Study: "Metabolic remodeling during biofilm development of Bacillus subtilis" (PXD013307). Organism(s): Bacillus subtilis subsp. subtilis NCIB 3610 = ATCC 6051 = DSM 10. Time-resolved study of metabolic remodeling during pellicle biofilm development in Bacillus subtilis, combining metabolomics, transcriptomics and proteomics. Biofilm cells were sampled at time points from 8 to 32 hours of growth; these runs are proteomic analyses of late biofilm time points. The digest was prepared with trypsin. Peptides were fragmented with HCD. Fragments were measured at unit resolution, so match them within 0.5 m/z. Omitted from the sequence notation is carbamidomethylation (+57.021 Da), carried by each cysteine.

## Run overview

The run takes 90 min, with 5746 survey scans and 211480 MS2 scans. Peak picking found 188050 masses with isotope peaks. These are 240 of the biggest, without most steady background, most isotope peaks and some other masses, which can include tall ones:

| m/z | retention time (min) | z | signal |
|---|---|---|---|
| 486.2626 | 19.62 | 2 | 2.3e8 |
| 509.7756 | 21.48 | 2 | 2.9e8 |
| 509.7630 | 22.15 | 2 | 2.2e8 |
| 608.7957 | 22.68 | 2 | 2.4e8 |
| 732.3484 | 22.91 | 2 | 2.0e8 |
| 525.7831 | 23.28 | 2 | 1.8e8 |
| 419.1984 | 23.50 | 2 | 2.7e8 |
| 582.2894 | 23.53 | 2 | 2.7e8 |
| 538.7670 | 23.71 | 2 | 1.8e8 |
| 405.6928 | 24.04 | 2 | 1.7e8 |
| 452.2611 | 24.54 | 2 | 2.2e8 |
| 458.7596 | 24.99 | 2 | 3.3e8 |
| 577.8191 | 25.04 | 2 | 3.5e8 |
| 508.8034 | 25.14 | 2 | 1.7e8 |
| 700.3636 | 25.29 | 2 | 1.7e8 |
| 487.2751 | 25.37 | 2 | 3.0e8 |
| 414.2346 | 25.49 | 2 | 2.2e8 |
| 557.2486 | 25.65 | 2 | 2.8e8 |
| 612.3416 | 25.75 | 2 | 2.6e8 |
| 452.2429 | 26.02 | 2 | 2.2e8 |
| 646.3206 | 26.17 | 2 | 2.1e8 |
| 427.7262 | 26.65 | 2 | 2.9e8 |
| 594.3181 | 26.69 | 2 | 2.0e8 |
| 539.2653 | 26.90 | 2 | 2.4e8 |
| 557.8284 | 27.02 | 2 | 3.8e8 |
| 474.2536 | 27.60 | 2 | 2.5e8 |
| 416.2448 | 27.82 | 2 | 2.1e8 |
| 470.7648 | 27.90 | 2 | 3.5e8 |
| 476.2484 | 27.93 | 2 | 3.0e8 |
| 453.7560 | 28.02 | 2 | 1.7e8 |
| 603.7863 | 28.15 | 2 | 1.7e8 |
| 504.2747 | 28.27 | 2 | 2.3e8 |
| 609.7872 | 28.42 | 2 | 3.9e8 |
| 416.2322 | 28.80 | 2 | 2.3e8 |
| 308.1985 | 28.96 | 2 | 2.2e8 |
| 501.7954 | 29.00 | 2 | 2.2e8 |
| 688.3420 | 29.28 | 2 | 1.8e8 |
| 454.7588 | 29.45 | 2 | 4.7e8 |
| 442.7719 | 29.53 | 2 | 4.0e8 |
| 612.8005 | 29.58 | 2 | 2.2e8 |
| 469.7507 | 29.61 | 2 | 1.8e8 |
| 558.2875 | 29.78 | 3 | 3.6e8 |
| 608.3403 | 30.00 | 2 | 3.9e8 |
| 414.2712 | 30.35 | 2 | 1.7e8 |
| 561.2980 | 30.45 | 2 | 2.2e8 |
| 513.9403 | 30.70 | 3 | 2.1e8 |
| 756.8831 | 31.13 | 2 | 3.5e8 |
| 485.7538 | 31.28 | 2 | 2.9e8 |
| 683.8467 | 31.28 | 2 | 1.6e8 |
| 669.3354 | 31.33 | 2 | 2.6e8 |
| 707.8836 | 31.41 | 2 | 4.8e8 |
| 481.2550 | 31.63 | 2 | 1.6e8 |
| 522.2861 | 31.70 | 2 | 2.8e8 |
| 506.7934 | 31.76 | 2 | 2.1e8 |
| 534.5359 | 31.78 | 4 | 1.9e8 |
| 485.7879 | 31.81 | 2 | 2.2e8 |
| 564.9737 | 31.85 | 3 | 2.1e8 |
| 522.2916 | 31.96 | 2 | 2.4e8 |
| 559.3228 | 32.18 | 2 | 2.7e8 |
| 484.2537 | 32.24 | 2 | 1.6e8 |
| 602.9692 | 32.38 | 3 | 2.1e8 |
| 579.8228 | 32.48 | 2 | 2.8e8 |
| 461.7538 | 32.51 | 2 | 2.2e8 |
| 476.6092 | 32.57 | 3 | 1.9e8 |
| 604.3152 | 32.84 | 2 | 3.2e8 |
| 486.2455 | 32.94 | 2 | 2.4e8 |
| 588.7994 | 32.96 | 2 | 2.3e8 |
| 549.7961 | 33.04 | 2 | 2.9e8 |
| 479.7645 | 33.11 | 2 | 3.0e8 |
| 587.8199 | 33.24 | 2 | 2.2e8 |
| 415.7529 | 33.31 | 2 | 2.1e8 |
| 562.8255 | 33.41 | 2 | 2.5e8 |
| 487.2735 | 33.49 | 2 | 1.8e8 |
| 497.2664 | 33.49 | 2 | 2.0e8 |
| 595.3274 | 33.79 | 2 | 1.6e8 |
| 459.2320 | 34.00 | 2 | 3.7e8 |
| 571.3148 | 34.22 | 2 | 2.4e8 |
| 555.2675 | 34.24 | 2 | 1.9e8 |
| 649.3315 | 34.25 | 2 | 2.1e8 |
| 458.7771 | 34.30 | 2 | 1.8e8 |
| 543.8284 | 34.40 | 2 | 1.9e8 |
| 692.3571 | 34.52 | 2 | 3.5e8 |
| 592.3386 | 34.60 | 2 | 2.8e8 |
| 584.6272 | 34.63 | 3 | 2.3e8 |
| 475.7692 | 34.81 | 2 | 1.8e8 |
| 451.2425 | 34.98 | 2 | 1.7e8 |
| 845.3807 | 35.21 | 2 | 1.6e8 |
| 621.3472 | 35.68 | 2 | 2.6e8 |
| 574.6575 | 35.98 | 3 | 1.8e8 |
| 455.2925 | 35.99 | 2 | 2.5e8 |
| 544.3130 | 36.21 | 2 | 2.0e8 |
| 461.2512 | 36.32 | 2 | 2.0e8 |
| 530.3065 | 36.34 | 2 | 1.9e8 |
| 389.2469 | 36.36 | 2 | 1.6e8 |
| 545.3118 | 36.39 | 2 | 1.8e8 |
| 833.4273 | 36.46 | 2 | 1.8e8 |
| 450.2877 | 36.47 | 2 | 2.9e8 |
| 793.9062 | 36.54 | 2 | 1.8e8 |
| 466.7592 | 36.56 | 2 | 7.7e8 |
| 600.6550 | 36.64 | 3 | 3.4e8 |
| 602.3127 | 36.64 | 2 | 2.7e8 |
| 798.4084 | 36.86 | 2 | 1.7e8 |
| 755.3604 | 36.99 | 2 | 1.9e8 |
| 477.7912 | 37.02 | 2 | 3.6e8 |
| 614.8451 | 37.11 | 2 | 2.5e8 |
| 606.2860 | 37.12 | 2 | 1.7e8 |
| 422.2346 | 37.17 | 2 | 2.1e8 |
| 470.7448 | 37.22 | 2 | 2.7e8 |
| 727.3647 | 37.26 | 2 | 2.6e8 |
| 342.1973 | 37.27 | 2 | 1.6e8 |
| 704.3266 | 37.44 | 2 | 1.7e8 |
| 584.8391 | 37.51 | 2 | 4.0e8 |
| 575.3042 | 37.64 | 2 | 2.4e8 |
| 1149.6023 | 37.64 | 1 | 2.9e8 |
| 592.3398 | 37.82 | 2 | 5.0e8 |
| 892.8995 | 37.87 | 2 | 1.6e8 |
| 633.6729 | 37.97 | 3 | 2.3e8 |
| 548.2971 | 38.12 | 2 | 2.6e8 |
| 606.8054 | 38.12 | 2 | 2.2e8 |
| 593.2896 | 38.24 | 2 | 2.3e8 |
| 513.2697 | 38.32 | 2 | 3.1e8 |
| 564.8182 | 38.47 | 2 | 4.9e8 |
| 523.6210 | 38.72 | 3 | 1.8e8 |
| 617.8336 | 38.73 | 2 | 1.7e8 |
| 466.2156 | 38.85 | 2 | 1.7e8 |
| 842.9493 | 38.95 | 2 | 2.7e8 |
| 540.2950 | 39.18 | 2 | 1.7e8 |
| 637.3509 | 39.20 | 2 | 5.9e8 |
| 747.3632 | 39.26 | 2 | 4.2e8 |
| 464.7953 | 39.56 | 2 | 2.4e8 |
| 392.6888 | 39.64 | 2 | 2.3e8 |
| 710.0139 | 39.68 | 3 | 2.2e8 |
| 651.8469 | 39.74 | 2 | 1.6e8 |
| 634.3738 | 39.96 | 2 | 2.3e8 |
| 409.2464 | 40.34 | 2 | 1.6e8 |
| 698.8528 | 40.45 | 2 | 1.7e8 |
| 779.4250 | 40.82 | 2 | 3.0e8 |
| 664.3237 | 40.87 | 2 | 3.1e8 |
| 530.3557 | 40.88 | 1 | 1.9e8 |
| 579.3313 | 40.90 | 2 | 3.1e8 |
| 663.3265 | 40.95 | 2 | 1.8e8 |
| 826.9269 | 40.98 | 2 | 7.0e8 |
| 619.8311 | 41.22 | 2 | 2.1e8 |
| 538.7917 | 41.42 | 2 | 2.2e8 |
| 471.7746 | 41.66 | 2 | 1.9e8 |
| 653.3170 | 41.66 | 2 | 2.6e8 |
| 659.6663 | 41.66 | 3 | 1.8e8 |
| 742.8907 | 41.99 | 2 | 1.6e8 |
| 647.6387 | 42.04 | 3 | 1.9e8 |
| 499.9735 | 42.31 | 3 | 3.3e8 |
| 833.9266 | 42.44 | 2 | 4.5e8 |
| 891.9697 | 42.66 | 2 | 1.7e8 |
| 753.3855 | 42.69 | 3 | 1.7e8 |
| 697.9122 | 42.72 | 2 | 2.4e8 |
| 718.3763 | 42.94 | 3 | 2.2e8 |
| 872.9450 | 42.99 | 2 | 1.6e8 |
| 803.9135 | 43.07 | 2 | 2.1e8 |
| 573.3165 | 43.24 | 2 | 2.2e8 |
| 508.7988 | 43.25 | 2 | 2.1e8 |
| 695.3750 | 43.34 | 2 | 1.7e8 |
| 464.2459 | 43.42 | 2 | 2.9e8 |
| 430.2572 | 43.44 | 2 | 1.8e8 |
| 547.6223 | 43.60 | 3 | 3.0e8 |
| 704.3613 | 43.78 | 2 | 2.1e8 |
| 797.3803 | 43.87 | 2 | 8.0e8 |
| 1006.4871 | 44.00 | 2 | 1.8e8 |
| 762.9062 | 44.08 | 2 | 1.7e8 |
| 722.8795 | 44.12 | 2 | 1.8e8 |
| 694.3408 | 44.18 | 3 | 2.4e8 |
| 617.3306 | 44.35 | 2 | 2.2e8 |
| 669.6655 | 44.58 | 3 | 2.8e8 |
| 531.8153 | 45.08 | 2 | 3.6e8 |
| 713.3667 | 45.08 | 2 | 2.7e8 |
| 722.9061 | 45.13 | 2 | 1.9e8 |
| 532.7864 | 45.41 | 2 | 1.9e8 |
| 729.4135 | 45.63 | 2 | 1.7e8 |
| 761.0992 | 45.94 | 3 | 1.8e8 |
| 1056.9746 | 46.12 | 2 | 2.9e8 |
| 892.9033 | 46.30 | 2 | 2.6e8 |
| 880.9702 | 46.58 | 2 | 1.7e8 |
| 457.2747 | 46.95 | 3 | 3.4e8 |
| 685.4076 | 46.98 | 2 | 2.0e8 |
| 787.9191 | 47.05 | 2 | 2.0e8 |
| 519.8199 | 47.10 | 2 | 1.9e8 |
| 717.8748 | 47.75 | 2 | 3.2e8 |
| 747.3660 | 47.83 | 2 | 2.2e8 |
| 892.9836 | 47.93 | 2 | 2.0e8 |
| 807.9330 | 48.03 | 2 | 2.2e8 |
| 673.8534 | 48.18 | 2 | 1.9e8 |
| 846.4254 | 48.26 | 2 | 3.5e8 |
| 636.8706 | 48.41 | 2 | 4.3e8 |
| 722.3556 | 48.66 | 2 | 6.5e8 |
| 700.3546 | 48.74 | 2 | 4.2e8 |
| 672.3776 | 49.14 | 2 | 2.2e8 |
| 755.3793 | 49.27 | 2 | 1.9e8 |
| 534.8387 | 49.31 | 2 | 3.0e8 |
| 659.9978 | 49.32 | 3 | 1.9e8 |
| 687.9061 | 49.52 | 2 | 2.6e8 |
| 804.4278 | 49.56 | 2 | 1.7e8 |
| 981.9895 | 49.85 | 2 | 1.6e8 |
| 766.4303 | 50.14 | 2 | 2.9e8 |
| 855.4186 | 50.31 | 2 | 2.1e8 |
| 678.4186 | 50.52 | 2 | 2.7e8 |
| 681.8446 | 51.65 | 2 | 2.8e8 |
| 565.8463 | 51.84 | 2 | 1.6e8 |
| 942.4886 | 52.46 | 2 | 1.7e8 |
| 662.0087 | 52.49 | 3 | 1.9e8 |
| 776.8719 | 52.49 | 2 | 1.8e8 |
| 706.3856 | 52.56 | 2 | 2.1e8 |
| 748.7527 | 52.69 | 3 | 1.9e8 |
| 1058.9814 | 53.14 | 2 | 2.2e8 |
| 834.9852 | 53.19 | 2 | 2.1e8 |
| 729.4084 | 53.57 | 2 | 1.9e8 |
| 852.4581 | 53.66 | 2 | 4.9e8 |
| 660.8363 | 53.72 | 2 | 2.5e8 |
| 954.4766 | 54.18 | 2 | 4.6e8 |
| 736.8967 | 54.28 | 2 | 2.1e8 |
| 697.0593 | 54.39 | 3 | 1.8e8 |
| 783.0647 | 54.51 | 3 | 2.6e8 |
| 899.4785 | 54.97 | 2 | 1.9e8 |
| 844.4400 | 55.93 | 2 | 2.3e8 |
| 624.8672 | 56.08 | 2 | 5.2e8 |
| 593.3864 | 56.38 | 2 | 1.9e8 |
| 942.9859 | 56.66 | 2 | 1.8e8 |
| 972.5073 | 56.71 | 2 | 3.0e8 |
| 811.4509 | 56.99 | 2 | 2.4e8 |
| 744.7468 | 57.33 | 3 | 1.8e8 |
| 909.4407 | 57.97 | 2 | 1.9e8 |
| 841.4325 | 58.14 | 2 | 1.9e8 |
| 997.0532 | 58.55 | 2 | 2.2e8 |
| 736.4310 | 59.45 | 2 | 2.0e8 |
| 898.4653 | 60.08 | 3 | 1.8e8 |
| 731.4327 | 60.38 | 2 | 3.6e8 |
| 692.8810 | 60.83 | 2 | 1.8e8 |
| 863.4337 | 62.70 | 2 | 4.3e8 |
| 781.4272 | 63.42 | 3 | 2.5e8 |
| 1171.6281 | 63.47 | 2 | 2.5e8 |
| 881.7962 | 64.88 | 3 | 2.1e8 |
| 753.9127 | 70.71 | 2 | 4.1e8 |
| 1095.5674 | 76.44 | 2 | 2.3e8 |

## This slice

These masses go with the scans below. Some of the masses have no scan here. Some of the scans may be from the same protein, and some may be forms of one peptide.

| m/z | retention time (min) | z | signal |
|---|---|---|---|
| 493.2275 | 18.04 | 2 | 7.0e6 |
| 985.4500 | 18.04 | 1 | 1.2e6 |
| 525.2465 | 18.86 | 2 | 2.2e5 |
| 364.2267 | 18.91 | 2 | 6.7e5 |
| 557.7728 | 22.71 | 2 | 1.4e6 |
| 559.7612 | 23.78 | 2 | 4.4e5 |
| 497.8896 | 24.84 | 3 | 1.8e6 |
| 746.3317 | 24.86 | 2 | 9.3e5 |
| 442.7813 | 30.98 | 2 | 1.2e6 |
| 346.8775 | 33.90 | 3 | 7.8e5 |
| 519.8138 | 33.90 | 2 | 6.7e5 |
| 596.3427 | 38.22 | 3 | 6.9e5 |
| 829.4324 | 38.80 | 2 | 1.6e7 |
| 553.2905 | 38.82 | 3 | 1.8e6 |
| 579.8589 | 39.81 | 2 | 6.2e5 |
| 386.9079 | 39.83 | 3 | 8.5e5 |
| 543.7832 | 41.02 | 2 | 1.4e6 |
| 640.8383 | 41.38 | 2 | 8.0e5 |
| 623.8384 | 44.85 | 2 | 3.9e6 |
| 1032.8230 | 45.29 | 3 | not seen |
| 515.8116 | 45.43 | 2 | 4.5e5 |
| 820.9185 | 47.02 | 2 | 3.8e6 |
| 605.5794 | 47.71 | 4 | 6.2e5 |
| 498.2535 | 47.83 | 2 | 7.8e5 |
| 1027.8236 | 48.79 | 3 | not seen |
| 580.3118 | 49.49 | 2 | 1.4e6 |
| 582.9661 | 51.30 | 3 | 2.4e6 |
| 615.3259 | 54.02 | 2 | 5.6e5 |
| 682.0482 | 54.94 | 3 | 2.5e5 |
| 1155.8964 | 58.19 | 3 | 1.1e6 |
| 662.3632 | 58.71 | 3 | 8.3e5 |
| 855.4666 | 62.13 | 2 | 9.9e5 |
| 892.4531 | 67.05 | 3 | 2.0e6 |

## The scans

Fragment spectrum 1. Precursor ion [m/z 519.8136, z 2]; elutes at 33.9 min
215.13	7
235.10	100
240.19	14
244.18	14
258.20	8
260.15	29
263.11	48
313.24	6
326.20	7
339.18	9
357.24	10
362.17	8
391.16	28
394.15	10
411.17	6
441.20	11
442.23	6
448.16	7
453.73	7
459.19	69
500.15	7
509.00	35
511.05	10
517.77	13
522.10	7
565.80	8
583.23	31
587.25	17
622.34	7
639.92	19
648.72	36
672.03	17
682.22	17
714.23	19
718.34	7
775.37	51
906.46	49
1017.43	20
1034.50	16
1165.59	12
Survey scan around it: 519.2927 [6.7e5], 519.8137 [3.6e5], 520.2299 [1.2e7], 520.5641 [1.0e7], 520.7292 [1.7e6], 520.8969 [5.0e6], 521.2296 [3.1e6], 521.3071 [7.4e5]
Assignments: 240.19 -> b2-H2O, 244.18 -> y2, 258.20 -> b2, 339.18 -> b3-H2O or y3-H2O, 357.24 -> b3 or y3, 391.16 -> y7²⁺, 511.05 -> precursor-H2O²⁺, 682.22 -> b6 or y6
Potential peptides: {"EKVPDLLPK": "90%"}
Protein: Response regulator aspartate phosphatase H (rapH, Q59HN8)

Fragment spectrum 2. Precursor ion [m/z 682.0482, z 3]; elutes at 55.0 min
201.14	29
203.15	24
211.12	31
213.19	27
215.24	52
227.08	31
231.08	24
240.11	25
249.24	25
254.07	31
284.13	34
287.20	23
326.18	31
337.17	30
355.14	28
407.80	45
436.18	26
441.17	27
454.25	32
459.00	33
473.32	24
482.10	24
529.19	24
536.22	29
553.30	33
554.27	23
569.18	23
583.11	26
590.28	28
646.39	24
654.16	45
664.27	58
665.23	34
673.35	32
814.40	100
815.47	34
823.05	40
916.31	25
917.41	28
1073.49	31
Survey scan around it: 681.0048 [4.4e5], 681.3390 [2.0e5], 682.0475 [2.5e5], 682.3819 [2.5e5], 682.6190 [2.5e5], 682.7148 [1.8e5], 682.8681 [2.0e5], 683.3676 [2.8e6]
Assignments: 215.24 -> b2, 249.24 -> b5²⁺, 254.07 -> b3-H2O, 407.80 -> y7²⁺, 664.27 -> b12²⁺, 814.40 -> y7, 815.47 -> y7 13C, 823.05 -> y14²⁺, 1073.49 -> y9
Potential peptides: {"ITGQPIFTICVPVLDSKR": "60%", "something else": "40%"}
Protein: Sporulation kinase D (kinD, O31671), if the peptide is right

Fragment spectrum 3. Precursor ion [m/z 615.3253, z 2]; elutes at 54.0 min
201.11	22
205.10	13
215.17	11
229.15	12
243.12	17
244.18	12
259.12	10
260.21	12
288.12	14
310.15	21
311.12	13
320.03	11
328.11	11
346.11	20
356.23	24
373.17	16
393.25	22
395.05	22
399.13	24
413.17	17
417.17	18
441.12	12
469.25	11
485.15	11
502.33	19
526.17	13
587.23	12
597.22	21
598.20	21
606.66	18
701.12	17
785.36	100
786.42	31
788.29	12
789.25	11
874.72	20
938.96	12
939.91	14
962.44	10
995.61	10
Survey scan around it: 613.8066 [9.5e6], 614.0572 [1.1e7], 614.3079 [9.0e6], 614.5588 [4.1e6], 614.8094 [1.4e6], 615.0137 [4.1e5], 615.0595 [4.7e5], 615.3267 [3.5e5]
Assignments: 243.12 -> y2-NH3, 259.12 -> b2, 260.21 -> y2, 328.11 -> b3-H2O, 346.11 -> b3, 356.23 -> y3-NH3, 373.17 -> y3, 393.25 -> y7²⁺, 417.17 -> a4, 502.33 -> y4, 785.36 -> y7, 786.42 -> y7 13C
Potential peptides: {"[Gln->pyro-Glu]-QFSVPDAEILK": "99%"}
Protein: Response regulator aspartate phosphatase H (rapH, Q59HN8)

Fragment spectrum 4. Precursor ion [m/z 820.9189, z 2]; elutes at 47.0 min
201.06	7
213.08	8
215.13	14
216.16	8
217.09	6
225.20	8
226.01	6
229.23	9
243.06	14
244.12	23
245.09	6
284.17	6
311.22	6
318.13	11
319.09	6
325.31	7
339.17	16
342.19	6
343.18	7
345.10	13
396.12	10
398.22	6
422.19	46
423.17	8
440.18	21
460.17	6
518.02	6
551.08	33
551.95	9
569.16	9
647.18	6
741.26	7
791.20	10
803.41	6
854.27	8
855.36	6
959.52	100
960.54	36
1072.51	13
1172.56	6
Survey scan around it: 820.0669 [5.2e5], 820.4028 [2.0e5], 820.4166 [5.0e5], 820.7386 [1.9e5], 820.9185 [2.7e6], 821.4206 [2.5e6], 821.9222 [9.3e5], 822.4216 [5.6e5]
Assignments: 225.20 -> b2, 311.22 -> a3, 339.17 -> b3, 422.19 -> b4-H2O, 440.18 -> b4, 551.08 -> b5-H2O, 551.95 -> b5-H2O 13C, 569.16 -> b5, 791.20 -> y6, 959.52 -> y8, 960.54 -> y8 13C, 1072.51 -> y9
Potential peptides: {"[Gln->pyro-Glu]-QLNTEIPAPVQYER": "90%"}
Protein: NADPH dehydrogenase (namA, P54550)

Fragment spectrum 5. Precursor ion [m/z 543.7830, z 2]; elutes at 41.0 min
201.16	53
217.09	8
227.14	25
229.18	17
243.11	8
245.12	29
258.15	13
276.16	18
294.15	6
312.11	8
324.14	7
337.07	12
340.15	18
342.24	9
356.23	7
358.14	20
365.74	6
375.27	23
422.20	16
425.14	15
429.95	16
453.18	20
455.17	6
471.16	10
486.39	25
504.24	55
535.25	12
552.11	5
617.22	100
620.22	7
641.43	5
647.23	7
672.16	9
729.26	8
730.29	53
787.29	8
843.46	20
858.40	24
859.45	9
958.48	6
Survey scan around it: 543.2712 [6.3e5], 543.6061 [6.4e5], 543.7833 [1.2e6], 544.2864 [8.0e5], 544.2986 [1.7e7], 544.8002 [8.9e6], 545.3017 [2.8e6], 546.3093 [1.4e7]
Assignments: 201.16 -> a2, 229.18 -> b2, 422.20 -> y4, 429.95 -> y8²⁺, 486.39 -> y9²⁺, 535.25 -> y5, 552.11 -> b5, 647.23 -> b6-H2O, 787.29 -> y7, 858.40 -> y8, 859.45 -> y8 13C
Potential peptides: {"DIADHIGFAK": "99%"}
Protein: NADPH dehydrogenase (namA, P54550)

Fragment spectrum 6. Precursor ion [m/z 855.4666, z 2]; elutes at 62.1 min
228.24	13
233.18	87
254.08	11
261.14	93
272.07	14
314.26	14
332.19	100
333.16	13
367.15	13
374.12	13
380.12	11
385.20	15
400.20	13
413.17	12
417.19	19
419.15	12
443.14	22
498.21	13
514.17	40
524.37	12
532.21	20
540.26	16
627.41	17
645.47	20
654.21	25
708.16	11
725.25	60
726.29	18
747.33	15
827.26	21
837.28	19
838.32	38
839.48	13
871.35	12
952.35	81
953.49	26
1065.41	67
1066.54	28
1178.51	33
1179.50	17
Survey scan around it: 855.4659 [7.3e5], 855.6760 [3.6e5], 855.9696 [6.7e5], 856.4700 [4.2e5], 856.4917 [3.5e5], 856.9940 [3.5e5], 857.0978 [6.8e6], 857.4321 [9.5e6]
Assignments: 233.18 -> a2, 261.14 -> b2, 272.07 -> y2-H2O, 332.19 -> b3, 417.19 -> a4, 514.17 -> b5-H2O, 524.37 -> y9-H2O²⁺, 532.21 -> b5, 540.26 -> y4, 627.41 -> b6-H2O, 645.47 -> b6, 654.21 -> y5, 708.16 -> y6-NH3, 725.25 -> y6, 726.29 -> y6 13C, 838.32 -> y7, 839.48 -> y7 13C, 952.35 -> y8, 953.49 -> y8 13C, 1065.41 -> y9, 1066.54 -> y9 13C, 1178.51 -> y10, 1179.50 -> y10 13C
Potential peptides: {"FIAISLLNIANSYDR": "99%"}
Protein: Response regulator aspartate phosphatase H (rapH, Q59HN8)

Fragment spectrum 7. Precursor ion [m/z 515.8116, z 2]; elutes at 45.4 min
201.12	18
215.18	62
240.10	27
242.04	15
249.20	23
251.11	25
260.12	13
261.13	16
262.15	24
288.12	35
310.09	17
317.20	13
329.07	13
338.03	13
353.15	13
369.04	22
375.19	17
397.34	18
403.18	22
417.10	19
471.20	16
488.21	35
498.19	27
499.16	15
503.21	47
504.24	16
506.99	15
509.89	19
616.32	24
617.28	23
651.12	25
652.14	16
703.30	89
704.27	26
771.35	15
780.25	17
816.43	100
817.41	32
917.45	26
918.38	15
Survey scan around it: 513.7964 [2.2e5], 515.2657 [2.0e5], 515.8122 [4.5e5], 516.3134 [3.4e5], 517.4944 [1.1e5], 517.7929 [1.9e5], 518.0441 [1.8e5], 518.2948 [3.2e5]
Assignments: 215.18 -> b2, 262.15 -> y2, 310.09 -> b3-H2O, 375.19 -> y3, 503.21 -> y5, 504.24 -> y5 13C, 506.99 -> precursor-H2O²⁺, 616.32 -> y6, 703.30 -> y7, 704.27 -> y7 13C, 816.43 -> y8, 817.41 -> y8 13C, 917.45 -> y9, 918.38 -> y9 13C
Potential peptides: {"LTISLGALDK": "99%"}
Protein: Sporulation kinase D (kinD, O31671)

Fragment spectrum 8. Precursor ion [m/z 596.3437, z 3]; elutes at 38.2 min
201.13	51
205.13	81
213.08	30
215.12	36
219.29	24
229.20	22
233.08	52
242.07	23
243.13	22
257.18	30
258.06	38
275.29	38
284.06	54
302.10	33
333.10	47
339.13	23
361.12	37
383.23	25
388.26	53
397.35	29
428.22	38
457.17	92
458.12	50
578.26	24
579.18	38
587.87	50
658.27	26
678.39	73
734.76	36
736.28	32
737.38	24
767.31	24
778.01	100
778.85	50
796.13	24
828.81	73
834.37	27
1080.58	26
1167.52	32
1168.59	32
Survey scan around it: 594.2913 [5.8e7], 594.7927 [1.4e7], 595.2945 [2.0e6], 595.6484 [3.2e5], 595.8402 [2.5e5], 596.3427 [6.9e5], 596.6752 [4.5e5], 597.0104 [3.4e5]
Assignments: 205.13 -> a2, 215.12 -> b2-H2O, 233.08 -> b2, 257.18 -> y2-H2O, 275.29 -> y2, 302.10 -> b3-H2O or y5²⁺, 388.26 -> y3, 428.22 -> y7²⁺, 578.26 -> y10²⁺, 678.39 -> y12²⁺, 734.76 -> y13²⁺, 778.01 -> y14²⁺, 828.81 -> y15²⁺
Potential peptides: {"MTSLSIAIDRPVDIKK": "99%"}
Protein: Sporulation kinase D (kinD, O31671)

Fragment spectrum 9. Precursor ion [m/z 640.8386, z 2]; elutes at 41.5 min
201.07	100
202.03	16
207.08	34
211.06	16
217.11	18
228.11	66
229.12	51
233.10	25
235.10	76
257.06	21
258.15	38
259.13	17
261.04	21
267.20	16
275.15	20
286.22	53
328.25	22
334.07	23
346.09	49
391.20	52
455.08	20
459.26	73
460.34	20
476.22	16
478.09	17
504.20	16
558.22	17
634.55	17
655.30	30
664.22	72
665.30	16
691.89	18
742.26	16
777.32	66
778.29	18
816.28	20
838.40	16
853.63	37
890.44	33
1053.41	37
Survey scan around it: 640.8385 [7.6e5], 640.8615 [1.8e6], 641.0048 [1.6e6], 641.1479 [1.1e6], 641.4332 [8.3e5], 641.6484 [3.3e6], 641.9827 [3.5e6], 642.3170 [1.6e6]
Assignments: 211.06 -> b2-NH3, 228.11 -> b2, 391.20 -> b3, 476.22 -> a4, 478.09 -> y4, 504.20 -> b4, 664.22 -> y6, 665.30 -> y6 13C, 777.32 -> y7, 778.29 -> y7 13C, 890.44 -> y8, 1053.41 -> y9
Potential peptides: {"INYLIGETMAR": "99%"}
Protein: Sporulation kinase D (kinD, O31671)

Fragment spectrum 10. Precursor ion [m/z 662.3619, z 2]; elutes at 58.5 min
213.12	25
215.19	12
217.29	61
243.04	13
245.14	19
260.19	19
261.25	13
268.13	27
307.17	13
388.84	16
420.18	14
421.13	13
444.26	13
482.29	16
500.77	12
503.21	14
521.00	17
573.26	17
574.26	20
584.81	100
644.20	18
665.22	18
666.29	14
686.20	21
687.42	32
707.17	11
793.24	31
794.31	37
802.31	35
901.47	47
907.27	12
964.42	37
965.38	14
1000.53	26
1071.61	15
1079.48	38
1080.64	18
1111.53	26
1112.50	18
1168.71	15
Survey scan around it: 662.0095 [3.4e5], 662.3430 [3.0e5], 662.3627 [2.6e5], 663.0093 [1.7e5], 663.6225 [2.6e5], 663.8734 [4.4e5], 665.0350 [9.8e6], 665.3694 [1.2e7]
Assignments: 213.12 -> b2, 307.17 -> y2, 420.18 -> y3, 503.21 -> y4-H2O, 707.17 -> y5, 794.31 -> y6, 907.27 -> y7, 964.42 -> y8, 965.38 -> y8 13C, 1111.53 -> y9, 1112.50 -> y9 13C
Potential peptides: {"VLFGLSWTLCK": "99%"}
Protein: Response regulator aspartate phosphatase H (rapH, Q59HN8)

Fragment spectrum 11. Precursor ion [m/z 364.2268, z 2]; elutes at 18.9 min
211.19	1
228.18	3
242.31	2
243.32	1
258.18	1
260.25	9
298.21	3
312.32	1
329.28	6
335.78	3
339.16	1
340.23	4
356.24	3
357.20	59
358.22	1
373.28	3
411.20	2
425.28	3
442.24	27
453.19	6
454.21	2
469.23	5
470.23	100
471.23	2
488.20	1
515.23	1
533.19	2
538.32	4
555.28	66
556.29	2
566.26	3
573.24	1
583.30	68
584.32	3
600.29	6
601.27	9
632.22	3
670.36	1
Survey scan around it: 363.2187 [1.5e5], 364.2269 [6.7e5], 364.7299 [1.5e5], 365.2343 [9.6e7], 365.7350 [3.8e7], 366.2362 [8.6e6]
Assignments: none made
Potential peptides: no confident match

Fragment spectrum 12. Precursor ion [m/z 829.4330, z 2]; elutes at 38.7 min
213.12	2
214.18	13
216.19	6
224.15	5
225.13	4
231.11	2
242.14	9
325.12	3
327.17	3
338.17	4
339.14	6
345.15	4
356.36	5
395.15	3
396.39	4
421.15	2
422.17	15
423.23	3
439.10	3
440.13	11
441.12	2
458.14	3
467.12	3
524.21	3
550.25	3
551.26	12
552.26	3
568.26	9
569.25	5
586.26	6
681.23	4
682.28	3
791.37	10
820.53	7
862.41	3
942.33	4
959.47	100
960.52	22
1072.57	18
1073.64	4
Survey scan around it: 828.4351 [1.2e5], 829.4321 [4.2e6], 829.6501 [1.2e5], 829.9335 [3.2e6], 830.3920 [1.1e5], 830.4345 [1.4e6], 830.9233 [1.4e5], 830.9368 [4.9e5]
Compared with scan 4, the neutral mass is about 17.03 Da heavier. The peaks in common include scan 4's y6, y8 and y9. Moved by the same mass: scan 4's b2 to 242.14, b5 to 586.26.
Assignments: 214.18 -> a2, 224.15 -> b2-H2O, 242.14 -> b2, 338.17 -> b3-H2O, 339.14 -> b3-NH3, 440.13 -> b4-NH3, 441.12 -> b4-NH3 13C, 467.12 -> y3, 568.26 -> b5-H2O, 586.26 -> b5, 791.37 -> y6, 820.53 -> precursor-H2O²⁺, 862.41 -> y7, 959.47 -> y8, 960.52 -> y8 13C, 1072.57 -> y9, 1073.64 -> y9 13C
Potential peptides: {"QLNTEIPAPVQYER": "99%"}
Protein: NADPH dehydrogenase (namA, P54550)

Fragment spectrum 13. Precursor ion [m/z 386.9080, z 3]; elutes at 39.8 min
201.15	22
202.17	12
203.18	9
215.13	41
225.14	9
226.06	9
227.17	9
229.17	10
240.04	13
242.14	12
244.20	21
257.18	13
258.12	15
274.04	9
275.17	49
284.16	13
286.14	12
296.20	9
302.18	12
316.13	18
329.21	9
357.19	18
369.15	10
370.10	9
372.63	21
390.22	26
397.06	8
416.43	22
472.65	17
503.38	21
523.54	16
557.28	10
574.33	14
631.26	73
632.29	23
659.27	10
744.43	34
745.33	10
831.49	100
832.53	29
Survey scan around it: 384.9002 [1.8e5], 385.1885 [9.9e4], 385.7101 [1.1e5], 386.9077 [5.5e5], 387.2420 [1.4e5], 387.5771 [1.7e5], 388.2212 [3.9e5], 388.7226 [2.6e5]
Against scan 7, the neutral mass is about 128.09 Da heavier. Shared peaks include scan 7's b2. Shifted by that mass: scan 7's y2 to 390.22 (y3 here), y3 to 503.38 (y4 here), y5 to 631.26 (y6 here), y6 to 744.43 (y7 here), y7 to 831.49 (y8 here).
Assignments: 215.13 -> b2, 257.18 -> y2-H2O, 258.12 -> y2-NH3, 275.17 -> y2, 284.16 -> b6-H2O²⁺, 316.13 -> y6²⁺, 372.63 -> y7²⁺, 390.22 -> y3, 416.43 -> y8²⁺, 503.38 -> y4, 523.54 -> y10²⁺, 574.33 -> y5, 631.26 -> y6, 632.29 -> y6 13C, 744.43 -> y7, 745.33 -> y7 13C, 831.49 -> y8, 832.53 -> y8 13C
Potential peptides: {"LTISLGALDKK": "99%"}
Protein: Sporulation kinase D (kinD, O31671)

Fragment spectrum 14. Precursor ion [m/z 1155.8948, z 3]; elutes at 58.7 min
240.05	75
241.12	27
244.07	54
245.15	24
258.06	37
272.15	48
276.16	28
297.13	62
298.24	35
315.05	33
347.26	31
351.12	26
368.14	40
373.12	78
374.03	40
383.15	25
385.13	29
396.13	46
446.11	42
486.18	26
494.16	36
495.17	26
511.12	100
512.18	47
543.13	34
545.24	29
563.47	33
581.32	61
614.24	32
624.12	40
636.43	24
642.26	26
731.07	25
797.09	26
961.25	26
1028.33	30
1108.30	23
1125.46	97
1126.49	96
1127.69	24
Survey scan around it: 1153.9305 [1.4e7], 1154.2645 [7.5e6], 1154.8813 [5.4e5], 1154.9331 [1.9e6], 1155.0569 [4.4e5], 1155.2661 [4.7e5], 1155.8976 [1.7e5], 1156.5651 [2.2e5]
Assignments: 240.05 -> b2-H2O, 258.06 -> b2, 276.16 -> y2, 315.05 -> b3, 347.26 -> y3, 396.13 -> b4-H2O, 486.18 -> y8²⁺, 494.16 -> y4, 511.12 -> b5-H2O, 581.32 -> y5, 642.26 -> b6, 961.25 -> y17²⁺, 1028.33 -> y9, 1125.46 -> y10
Potential peptides: {"EQGVDLIDCSSGALVHADINVFPGYQVSFAEK": "90%"}
Protein: NADPH dehydrogenase (namA, P54550)

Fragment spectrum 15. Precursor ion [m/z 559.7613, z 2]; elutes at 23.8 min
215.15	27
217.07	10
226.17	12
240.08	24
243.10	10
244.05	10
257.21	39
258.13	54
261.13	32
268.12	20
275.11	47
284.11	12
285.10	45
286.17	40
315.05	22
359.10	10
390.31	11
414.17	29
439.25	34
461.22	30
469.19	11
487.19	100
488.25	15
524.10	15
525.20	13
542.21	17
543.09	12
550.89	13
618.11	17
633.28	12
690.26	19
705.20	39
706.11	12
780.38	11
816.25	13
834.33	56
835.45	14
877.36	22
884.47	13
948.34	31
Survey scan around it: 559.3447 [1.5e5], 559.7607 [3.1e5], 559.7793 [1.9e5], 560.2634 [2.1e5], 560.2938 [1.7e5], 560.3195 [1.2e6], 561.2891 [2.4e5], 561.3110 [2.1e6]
Assignments: 243.10 -> y3-H2O, 257.21 -> a3, 261.13 -> y3, 268.12 -> b3-NH3, 285.10 -> b3, 414.17 -> b4, 469.19 -> y5-H2O, 487.19 -> y5, 488.25 -> y5 13C, 550.89 -> precursor-H2O²⁺, 618.11 -> y6, 705.20 -> y7, 706.11 -> y7 13C, 834.33 -> y8, 835.45 -> y8 13C
Potential peptides: {"NGLESMPEGGK": "99%"}
Protein: Sporulation kinase D (kinD, O31671)

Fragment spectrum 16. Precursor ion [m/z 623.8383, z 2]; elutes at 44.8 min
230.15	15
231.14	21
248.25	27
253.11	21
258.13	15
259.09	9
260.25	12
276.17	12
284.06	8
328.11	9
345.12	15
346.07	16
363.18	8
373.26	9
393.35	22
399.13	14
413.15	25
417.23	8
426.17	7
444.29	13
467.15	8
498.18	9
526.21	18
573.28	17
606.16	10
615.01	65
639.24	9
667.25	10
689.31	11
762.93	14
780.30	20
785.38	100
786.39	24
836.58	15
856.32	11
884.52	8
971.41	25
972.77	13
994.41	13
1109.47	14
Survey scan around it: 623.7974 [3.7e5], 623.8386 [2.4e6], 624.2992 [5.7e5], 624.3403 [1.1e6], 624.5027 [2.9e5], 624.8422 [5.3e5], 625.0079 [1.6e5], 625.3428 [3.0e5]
Against scan 3, this peptide measures about 17.03 Da heavier. The peaks in common include that scan's y2, y3, y7 and y7²⁺. Moved by the same mass: scan 3's b2 to 276.17, b3 to 363.18.
Assignments: 248.25 -> a2, 258.13 -> b2-H2O, 260.25 -> y2, 276.17 -> b2, 345.12 -> b3-H2O, 346.07 -> b3-NH3, 363.18 -> b3, 373.26 -> y3, 393.35 -> y7²⁺, 444.29 -> b4-H2O, 573.28 -> y5, 615.01 -> precursor-H2O²⁺, 785.38 -> y7, 786.39 -> y7 13C, 856.32 -> b8-H2O, 884.52 -> y8, 971.41 -> y9
Potential peptides: {"QFSVPDAEILK": "99%"}
Protein: Response regulator aspartate phosphatase H (rapH, Q59HN8)

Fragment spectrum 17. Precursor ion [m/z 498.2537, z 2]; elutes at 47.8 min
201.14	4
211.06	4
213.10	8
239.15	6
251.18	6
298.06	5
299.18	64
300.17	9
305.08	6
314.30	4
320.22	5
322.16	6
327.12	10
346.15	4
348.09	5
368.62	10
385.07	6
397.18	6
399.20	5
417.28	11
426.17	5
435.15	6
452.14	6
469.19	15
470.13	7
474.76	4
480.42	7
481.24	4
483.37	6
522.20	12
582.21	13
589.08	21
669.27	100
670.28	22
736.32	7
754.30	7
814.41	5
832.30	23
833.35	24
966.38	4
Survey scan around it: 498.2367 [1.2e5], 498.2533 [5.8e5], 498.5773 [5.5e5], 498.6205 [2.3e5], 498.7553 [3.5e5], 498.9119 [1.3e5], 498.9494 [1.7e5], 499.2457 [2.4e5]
Assignments: 299.18 -> a2, 305.08 -> y2-NH3, 322.16 -> y2, 327.12 -> b2, 452.14 -> y3-NH3, 469.19 -> y3, 582.21 -> y4, 669.27 -> y5, 670.28 -> y5 13C, 814.41 -> y6-H2O, 832.30 -> y6
Potential peptides: {"YYSLFFR": "99%"}
Protein: Response regulator aspartate phosphatase H (rapH, Q59HN8)

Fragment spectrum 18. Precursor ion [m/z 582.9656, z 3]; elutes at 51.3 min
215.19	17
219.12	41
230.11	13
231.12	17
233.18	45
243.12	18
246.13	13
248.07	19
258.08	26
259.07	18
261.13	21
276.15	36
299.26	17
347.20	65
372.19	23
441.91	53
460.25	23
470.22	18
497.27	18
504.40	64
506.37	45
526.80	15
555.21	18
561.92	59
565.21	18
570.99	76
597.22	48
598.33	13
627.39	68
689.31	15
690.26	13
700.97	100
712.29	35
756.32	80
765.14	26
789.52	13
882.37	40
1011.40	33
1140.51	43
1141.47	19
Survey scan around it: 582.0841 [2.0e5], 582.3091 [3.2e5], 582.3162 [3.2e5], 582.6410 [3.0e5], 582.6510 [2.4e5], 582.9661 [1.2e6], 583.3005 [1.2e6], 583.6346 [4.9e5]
Assignments: 219.12 -> b2, 246.13 -> y2, 276.15 -> y7³⁺, 299.26 -> y5²⁺, 347.20 -> y3, 441.91 -> y8²⁺, 460.25 -> y4, 497.27 -> y9-H2O²⁺, 506.37 -> y9²⁺, 570.99 -> y10²⁺, 597.22 -> y5, 598.33 -> y5 13C, 627.39 -> y11²⁺, 700.97 -> y12²⁺ or b12²⁺, 712.29 -> y6, 765.14 -> y13²⁺, 882.37 -> y8, 1011.40 -> y9, 1140.51 -> y10, 1141.47 -> y10 13C
Potential peptides: {"AFQFIEEGLDHITAR": "99%"}
Protein: Response regulator aspartate phosphatase H (rapH, Q59HN8)

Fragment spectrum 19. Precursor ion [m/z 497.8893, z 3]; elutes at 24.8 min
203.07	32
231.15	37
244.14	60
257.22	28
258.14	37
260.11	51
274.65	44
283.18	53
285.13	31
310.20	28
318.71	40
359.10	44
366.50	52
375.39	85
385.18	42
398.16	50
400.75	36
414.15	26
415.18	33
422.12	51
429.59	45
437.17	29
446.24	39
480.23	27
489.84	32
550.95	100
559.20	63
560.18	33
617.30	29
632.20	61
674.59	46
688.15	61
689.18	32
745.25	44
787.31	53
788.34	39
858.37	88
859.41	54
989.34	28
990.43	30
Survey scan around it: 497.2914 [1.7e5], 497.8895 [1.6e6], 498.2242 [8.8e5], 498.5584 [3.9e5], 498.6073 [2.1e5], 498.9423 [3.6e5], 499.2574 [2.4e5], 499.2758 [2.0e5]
Assignments: 257.22 -> y6-H2O³⁺ or y2-H2O, 260.11 -> b3, 422.12 -> y3, 429.59 -> y7²⁺, 559.20 -> y4, 674.59 -> y11²⁺, 688.15 -> y5, 689.18 -> y5 13C, 787.31 -> y6, 858.37 -> y7, 859.41 -> y7 13C, 989.34 -> y8
Potential peptides: {"SGDDQMAVEHFQK": "99%"}
Protein: Response regulator aspartate phosphatase H (rapH, Q59HN8)

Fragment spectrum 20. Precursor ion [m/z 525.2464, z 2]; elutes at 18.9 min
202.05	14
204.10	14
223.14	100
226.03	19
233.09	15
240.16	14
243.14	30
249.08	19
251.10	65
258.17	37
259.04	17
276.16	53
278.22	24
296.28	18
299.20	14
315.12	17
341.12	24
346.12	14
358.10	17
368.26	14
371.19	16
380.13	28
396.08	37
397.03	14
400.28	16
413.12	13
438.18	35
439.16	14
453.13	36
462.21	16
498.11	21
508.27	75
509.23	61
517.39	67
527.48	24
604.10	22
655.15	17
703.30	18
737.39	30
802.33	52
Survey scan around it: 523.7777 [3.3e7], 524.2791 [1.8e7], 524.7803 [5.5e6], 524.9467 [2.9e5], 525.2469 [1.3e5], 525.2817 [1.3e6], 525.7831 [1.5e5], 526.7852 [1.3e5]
Assignments: none made
Potential peptides: no confident match

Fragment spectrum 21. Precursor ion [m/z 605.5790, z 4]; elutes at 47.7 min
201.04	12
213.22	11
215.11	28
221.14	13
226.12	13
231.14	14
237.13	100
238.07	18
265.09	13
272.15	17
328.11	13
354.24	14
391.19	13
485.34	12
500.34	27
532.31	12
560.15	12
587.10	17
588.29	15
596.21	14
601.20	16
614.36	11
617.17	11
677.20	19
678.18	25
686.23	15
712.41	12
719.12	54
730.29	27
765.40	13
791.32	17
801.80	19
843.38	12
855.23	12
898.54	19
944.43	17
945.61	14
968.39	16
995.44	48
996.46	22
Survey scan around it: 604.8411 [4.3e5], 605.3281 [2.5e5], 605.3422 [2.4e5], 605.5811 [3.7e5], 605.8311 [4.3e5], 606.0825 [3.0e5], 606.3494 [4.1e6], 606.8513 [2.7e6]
Assignments: 237.13 -> a2, 265.09 -> b2, 500.34 -> y4, 560.15 -> b10²⁺, 601.20 -> y5, 617.17 -> b11²⁺, 719.12 -> y19³⁺, 730.29 -> y6, 765.40 -> y13²⁺, 843.38 -> y7, 944.43 -> y8
Potential peptides: {"TYGNRPTVTELLETIETPQKK picked at isotope +1": "90%"}
Protein: Response regulator aspartate phosphatase H (rapH, Q59HN8)

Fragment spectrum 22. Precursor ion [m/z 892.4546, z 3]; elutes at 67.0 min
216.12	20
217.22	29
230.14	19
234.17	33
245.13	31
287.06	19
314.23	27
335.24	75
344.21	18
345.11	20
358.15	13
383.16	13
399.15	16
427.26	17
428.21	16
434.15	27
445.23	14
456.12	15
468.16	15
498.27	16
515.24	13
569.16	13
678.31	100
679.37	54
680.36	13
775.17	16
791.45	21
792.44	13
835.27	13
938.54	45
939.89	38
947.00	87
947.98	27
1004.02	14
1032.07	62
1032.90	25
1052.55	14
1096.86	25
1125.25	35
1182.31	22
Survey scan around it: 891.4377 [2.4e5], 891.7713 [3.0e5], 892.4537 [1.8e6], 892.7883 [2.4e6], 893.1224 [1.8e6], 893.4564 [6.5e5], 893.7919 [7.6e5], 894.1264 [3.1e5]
Assignments: 216.12 -> y2-H2O, 217.22 -> y2-NH3, 234.17 -> y2, 314.23 -> b3, 335.24 -> y3, 434.15 -> y4, 468.16 -> b5-NH3, 678.31 -> y6, 679.37 -> y6 13C, 791.45 -> y7, 792.44 -> y7 13C, 938.54 -> y8
Potential peptides: {"VVDNGEGISQEMLDHIFLPFVTSK": "90%"}
Protein: Sporulation kinase D (kinD, O31671)

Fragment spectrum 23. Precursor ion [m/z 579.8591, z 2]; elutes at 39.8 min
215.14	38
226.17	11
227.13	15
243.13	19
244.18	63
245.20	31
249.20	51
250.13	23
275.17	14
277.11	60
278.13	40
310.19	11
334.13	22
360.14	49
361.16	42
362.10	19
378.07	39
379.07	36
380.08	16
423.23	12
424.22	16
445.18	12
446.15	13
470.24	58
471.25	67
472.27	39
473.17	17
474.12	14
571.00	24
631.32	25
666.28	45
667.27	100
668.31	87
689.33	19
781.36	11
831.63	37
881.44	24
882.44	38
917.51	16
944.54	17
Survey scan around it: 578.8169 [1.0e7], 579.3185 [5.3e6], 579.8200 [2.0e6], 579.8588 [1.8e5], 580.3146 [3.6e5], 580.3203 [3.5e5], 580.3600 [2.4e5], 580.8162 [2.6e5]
The same neutral mass as scan 13, at another charge and at about the same time. Recurring here: scan 13's b2, y2, y6 and y8.
Assignments: 215.14 -> b2, 275.17 -> y2, 310.19 -> b3-H2O, 571.00 -> precursor-H2O²⁺, 631.32 -> y6, 831.63 -> y8, 944.54 -> y9
Potential peptides: {"LTISLGALDKK": "90%"}
Protein: Sporulation kinase D (kinD, O31671)

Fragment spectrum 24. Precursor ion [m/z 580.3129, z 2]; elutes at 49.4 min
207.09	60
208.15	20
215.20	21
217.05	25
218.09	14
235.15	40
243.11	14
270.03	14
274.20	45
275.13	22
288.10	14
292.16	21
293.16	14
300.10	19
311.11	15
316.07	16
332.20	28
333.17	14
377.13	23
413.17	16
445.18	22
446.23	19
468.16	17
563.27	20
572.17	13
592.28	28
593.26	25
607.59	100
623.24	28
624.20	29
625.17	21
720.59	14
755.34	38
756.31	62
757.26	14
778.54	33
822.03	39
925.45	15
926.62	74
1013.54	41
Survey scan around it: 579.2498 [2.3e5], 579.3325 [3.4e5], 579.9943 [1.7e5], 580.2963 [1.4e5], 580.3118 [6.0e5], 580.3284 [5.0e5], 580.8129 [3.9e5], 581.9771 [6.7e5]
Assignments: 207.09 -> a2, 217.05 -> b2-H2O, 235.15 -> b2, 274.20 -> b3-H2O, 292.16 -> b3, 332.20 -> y3, 377.13 -> a4, 445.18 -> y4, 592.28 -> y5, 755.34 -> y6, 925.45 -> y8 or b8-NH3, 1013.54 -> b9
Potential peptides: {"FSGLYFLNAK": "99%"}
Protein: Sporulation kinase D (kinD, O31671)

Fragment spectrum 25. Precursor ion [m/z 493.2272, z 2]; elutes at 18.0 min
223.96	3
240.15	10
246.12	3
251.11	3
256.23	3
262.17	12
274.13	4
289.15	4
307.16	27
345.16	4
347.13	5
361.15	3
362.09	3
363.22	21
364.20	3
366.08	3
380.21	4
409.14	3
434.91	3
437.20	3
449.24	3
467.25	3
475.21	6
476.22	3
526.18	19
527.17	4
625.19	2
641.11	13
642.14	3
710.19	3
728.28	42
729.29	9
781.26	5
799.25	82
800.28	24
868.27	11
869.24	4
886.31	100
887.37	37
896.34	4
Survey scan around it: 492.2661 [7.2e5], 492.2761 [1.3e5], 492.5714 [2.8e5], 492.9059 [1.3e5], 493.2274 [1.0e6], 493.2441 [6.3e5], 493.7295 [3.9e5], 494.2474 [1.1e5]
Assignments: 240.15 -> b3-H2O, 262.17 -> y2, 363.22 -> y3, 364.20 -> y3 13C, 526.18 -> y4, 527.17 -> y4 13C, 641.11 -> y5, 642.14 -> y5 13C, 710.19 -> y6-H2O, 728.28 -> y6, 729.29 -> y6 13C, 781.26 -> y7-H2O, 799.25 -> y7, 800.28 -> y7 13C, 868.27 -> y8-H2O, 886.31 -> y8, 887.37 -> y8 13C
Potential peptides: {"VSASDYTDK": "99%"}
Protein: NADPH dehydrogenase (namA, P54550)

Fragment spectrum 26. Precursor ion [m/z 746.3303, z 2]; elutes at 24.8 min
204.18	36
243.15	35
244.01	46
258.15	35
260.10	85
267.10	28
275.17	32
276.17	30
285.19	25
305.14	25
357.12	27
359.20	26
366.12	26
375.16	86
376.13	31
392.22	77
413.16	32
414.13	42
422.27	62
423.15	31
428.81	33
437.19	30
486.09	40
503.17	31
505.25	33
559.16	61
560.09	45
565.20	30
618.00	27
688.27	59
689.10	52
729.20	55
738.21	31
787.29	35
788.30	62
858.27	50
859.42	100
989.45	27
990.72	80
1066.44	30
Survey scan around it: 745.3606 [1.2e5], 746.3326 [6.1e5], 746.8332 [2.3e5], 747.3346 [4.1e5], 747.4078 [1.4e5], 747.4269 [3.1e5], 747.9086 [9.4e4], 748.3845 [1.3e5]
Same neutral mass as scan 19, at another charge and at about the same time. The peaks in common include scan 19's b3, y3, y4, y5, y6, y7 and y8.
Assignments: 260.10 -> b3, 275.17 -> y2, 357.12 -> b4-H2O, 375.16 -> b4, 376.13 -> b4 13C, 422.27 -> y3, 486.09 -> b5-NH3, 503.17 -> b5, 559.16 -> y4, 688.27 -> y5, 787.29 -> y6, 858.27 -> y7, 989.45 -> y8
Potential peptides: {"SGDDQMAVEHFQK": "99%"}
Protein: Response regulator aspartate phosphatase H (rapH, Q59HN8)

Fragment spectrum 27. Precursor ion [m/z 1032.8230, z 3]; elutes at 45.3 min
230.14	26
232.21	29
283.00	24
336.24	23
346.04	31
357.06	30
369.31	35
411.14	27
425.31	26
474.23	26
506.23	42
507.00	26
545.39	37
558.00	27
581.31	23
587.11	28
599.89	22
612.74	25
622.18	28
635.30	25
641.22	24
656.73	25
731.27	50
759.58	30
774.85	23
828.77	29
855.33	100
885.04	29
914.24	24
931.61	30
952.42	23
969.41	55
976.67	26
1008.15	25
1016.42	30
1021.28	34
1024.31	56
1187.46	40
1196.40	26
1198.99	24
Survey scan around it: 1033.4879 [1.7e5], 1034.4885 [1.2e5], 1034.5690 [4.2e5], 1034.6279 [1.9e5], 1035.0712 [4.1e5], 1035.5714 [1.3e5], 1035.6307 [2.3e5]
Assignments: 232.21 -> y2, 346.04 -> y3, 357.06 -> b6²⁺, 474.23 -> y4, 581.31 -> b5-NH3, 587.11 -> y5, 622.18 -> b12²⁺, 952.42 -> b19-NH3²⁺ or b19-H2O²⁺, 1016.42 -> b9, 1198.99 -> b23²⁺
Potential peptides: {"IREQADMATGAVGM[Oxidation]ITDGSM[Oxidation]AEEILQNGR": "50%", "IREQADM[Oxidation]ATGAVGMITDGSM[Oxidation]AEEILQNGR": "25%", "IREQADM[Oxidation]ATGAVGM[Oxidation]ITDGSMAEEILQNGR": "15%"}
Protein: NADPH dehydrogenase (namA, P54550)

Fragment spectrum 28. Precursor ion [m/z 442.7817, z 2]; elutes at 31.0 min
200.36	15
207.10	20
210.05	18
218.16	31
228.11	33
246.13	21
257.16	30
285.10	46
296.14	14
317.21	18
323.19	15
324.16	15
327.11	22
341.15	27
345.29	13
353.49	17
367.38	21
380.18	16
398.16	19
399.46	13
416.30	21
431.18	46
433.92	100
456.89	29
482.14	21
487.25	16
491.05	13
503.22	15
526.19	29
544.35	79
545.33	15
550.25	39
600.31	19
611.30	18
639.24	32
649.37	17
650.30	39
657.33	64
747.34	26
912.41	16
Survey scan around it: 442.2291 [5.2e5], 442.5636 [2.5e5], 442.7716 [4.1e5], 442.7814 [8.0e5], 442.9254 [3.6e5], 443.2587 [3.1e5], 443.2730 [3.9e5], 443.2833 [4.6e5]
Assignments: 210.05 -> b2-H2O, 218.16 -> y2, 228.11 -> b2, 317.21 -> y3, 323.19 -> b3-H2O, 324.16 -> b3-NH3, 341.15 -> b3, 431.18 -> y4, 433.92 -> precursor-H2O²⁺, 544.35 -> y5, 545.33 -> y5 13C, 550.25 -> b5-H2O, 649.37 -> b6-H2O, 657.33 -> y6
Potential peptides: {"QVILNVAK": "99%"}
Protein: Sporulation kinase D (kinD, O31671)

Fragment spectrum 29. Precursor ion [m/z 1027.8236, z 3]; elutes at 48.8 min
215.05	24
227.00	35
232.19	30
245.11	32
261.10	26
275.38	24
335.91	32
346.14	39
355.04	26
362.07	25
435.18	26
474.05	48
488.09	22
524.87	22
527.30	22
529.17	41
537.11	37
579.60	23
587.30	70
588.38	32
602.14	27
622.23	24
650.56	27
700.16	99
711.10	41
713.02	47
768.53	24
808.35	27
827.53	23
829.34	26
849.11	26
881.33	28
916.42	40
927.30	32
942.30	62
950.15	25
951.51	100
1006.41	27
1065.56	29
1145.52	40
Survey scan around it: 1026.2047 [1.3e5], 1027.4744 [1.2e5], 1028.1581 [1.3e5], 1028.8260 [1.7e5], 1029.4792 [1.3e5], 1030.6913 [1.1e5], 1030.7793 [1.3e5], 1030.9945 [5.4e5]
Assignments: 215.05 -> y2-NH3, 232.19 -> y2, 346.14 -> y3, 474.05 -> y4, 527.30 -> b4, 537.11 -> b10²⁺, 587.30 -> y5, 588.38 -> y5 13C, 622.23 -> b12²⁺, 700.16 -> y6, 713.02 -> b6, 768.53 -> y14²⁺, 829.34 -> y7, 881.33 -> b17²⁺
Potential peptides: {"IREQADMATGAVGMITDGSM[Oxidation]AEEILQNGR picked at isotope +1": "75%", "IREQADMATGAVGM[Oxidation]ITDGSMAEEILQNGR picked at isotope +1": "20%"}
Protein: NADPH dehydrogenase (namA, P54550)

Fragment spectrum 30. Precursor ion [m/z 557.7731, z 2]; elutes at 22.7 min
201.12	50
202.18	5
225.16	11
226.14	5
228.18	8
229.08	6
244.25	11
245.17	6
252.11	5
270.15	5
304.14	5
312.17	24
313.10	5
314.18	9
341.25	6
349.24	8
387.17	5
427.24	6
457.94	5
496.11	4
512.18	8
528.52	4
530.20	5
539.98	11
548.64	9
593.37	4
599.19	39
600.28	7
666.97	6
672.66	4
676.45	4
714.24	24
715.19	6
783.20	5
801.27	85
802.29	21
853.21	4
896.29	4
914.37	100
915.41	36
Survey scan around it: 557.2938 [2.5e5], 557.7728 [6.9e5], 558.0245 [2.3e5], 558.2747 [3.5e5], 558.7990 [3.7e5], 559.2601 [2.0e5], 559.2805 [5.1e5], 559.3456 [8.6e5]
Assignments: 201.12 -> b2, 314.18 -> b3, 349.24 -> y3, 512.18 -> y4, 548.64 -> precursor-H2O²⁺, 599.19 -> y5, 600.28 -> y5 13C, 714.24 -> y6, 715.19 -> y6 13C, 783.20 -> y7-H2O, 801.27 -> y7, 802.29 -> y7 13C, 853.21 -> b8, 896.29 -> y8-H2O, 914.37 -> y8, 915.41 -> y8 13C
Potential peptides: {"TVISDSYSSR": "99%"}
Protein: Sporulation kinase D (kinD, O31671)

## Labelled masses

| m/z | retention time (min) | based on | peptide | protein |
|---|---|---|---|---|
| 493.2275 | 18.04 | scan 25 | VSASDYTDK | namA |
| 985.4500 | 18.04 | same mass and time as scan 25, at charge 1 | VSASDYTDK | namA |
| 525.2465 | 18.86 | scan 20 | unknown | - |
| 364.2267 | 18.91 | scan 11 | unknown | - |
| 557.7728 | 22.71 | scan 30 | TVISDSYSSR | kinD |
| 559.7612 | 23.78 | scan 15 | NGLESMPEGGK | kinD |
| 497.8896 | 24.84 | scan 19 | SGDDQMAVEHFQK | rapH |
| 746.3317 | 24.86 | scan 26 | SGDDQMAVEHFQK | rapH |
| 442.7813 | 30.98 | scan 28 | QVILNVAK | kinD |
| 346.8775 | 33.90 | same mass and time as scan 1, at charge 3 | EKVPDLLPK | rapH |
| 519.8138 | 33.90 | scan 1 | EKVPDLLPK | rapH |
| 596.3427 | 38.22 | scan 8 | MTSLSIAIDRPVDIKK | kinD |
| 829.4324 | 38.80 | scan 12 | QLNTEIPAPVQYER | namA |
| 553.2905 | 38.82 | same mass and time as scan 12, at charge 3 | QLNTEIPAPVQYER | namA |
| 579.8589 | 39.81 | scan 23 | LTISLGALDKK | kinD |
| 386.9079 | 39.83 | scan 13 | LTISLGALDKK | kinD |
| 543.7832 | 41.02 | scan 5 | DIADHIGFAK | namA |
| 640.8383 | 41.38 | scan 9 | INYLIGETMAR | kinD |
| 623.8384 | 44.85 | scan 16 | QFSVPDAEILK | rapH |
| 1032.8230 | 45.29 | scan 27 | IREQADMATGAVGM[Oxidation]ITDGSM[Oxidation]AEEILQNGR (site uncertain) | namA |
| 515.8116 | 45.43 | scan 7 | LTISLGALDK | kinD |
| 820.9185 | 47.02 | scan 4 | [Gln->pyro-Glu]-QLNTEIPAPVQYER | namA |
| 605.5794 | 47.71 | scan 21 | TYGNRPTVTELLETIETPQKK picked at isotope +1 | rapH |
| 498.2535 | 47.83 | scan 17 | YYSLFFR | rapH |
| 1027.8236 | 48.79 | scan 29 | IREQADMATGAVGMITDGSM[Oxidation]AEEILQNGR picked at isotope +1 (site uncertain) | namA |
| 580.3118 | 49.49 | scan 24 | FSGLYFLNAK | kinD |
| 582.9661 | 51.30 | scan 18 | AFQFIEEGLDHITAR | rapH |
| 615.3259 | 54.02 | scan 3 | [Gln->pyro-Glu]-QFSVPDAEILK | rapH |
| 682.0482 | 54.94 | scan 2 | ITGQPIFTICVPVLDSKR (uncertain) | kinD, if the peptide is right |
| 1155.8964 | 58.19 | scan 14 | EQGVDLIDCSSGALVHADINVFPGYQVSFAEK | namA |
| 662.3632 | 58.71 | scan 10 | VLFGLSWTLCK | rapH |
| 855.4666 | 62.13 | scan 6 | FIAISLLNIANSYDR | rapH |
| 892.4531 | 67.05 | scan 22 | VVDNGEGISQEMLDHIFLPFVTSK | kinD |

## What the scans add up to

- Scans 1, 3, 6, 10, 16, 17, 18, 19, 21 and 26: 8 peptides of Response regulator aspartate phosphatase H (rapH, Q59HN8). These scans cover residues 23-33, 72-92, 99-105, 218-245, 252-271 and 278-292 of its 376 residues.
- Scans 4, 5, 12, 14, 25, 27 and 29: 5 peptides of NADPH dehydrogenase (namA, P54550). These scans cover residues 216-224, 227-236, 240-300 and 323-336 of its 338 residues.
- Scans 7, 8, 9, 13, 15, 22, 23, 24, 28 and 30: 9 peptides of Sporulation kinase D (kinD, O31671). These scans cover residues 62-88, 103-112, 143-152, 406-435 and 440-463 of its 506 residues. Scan 2 may belong here too.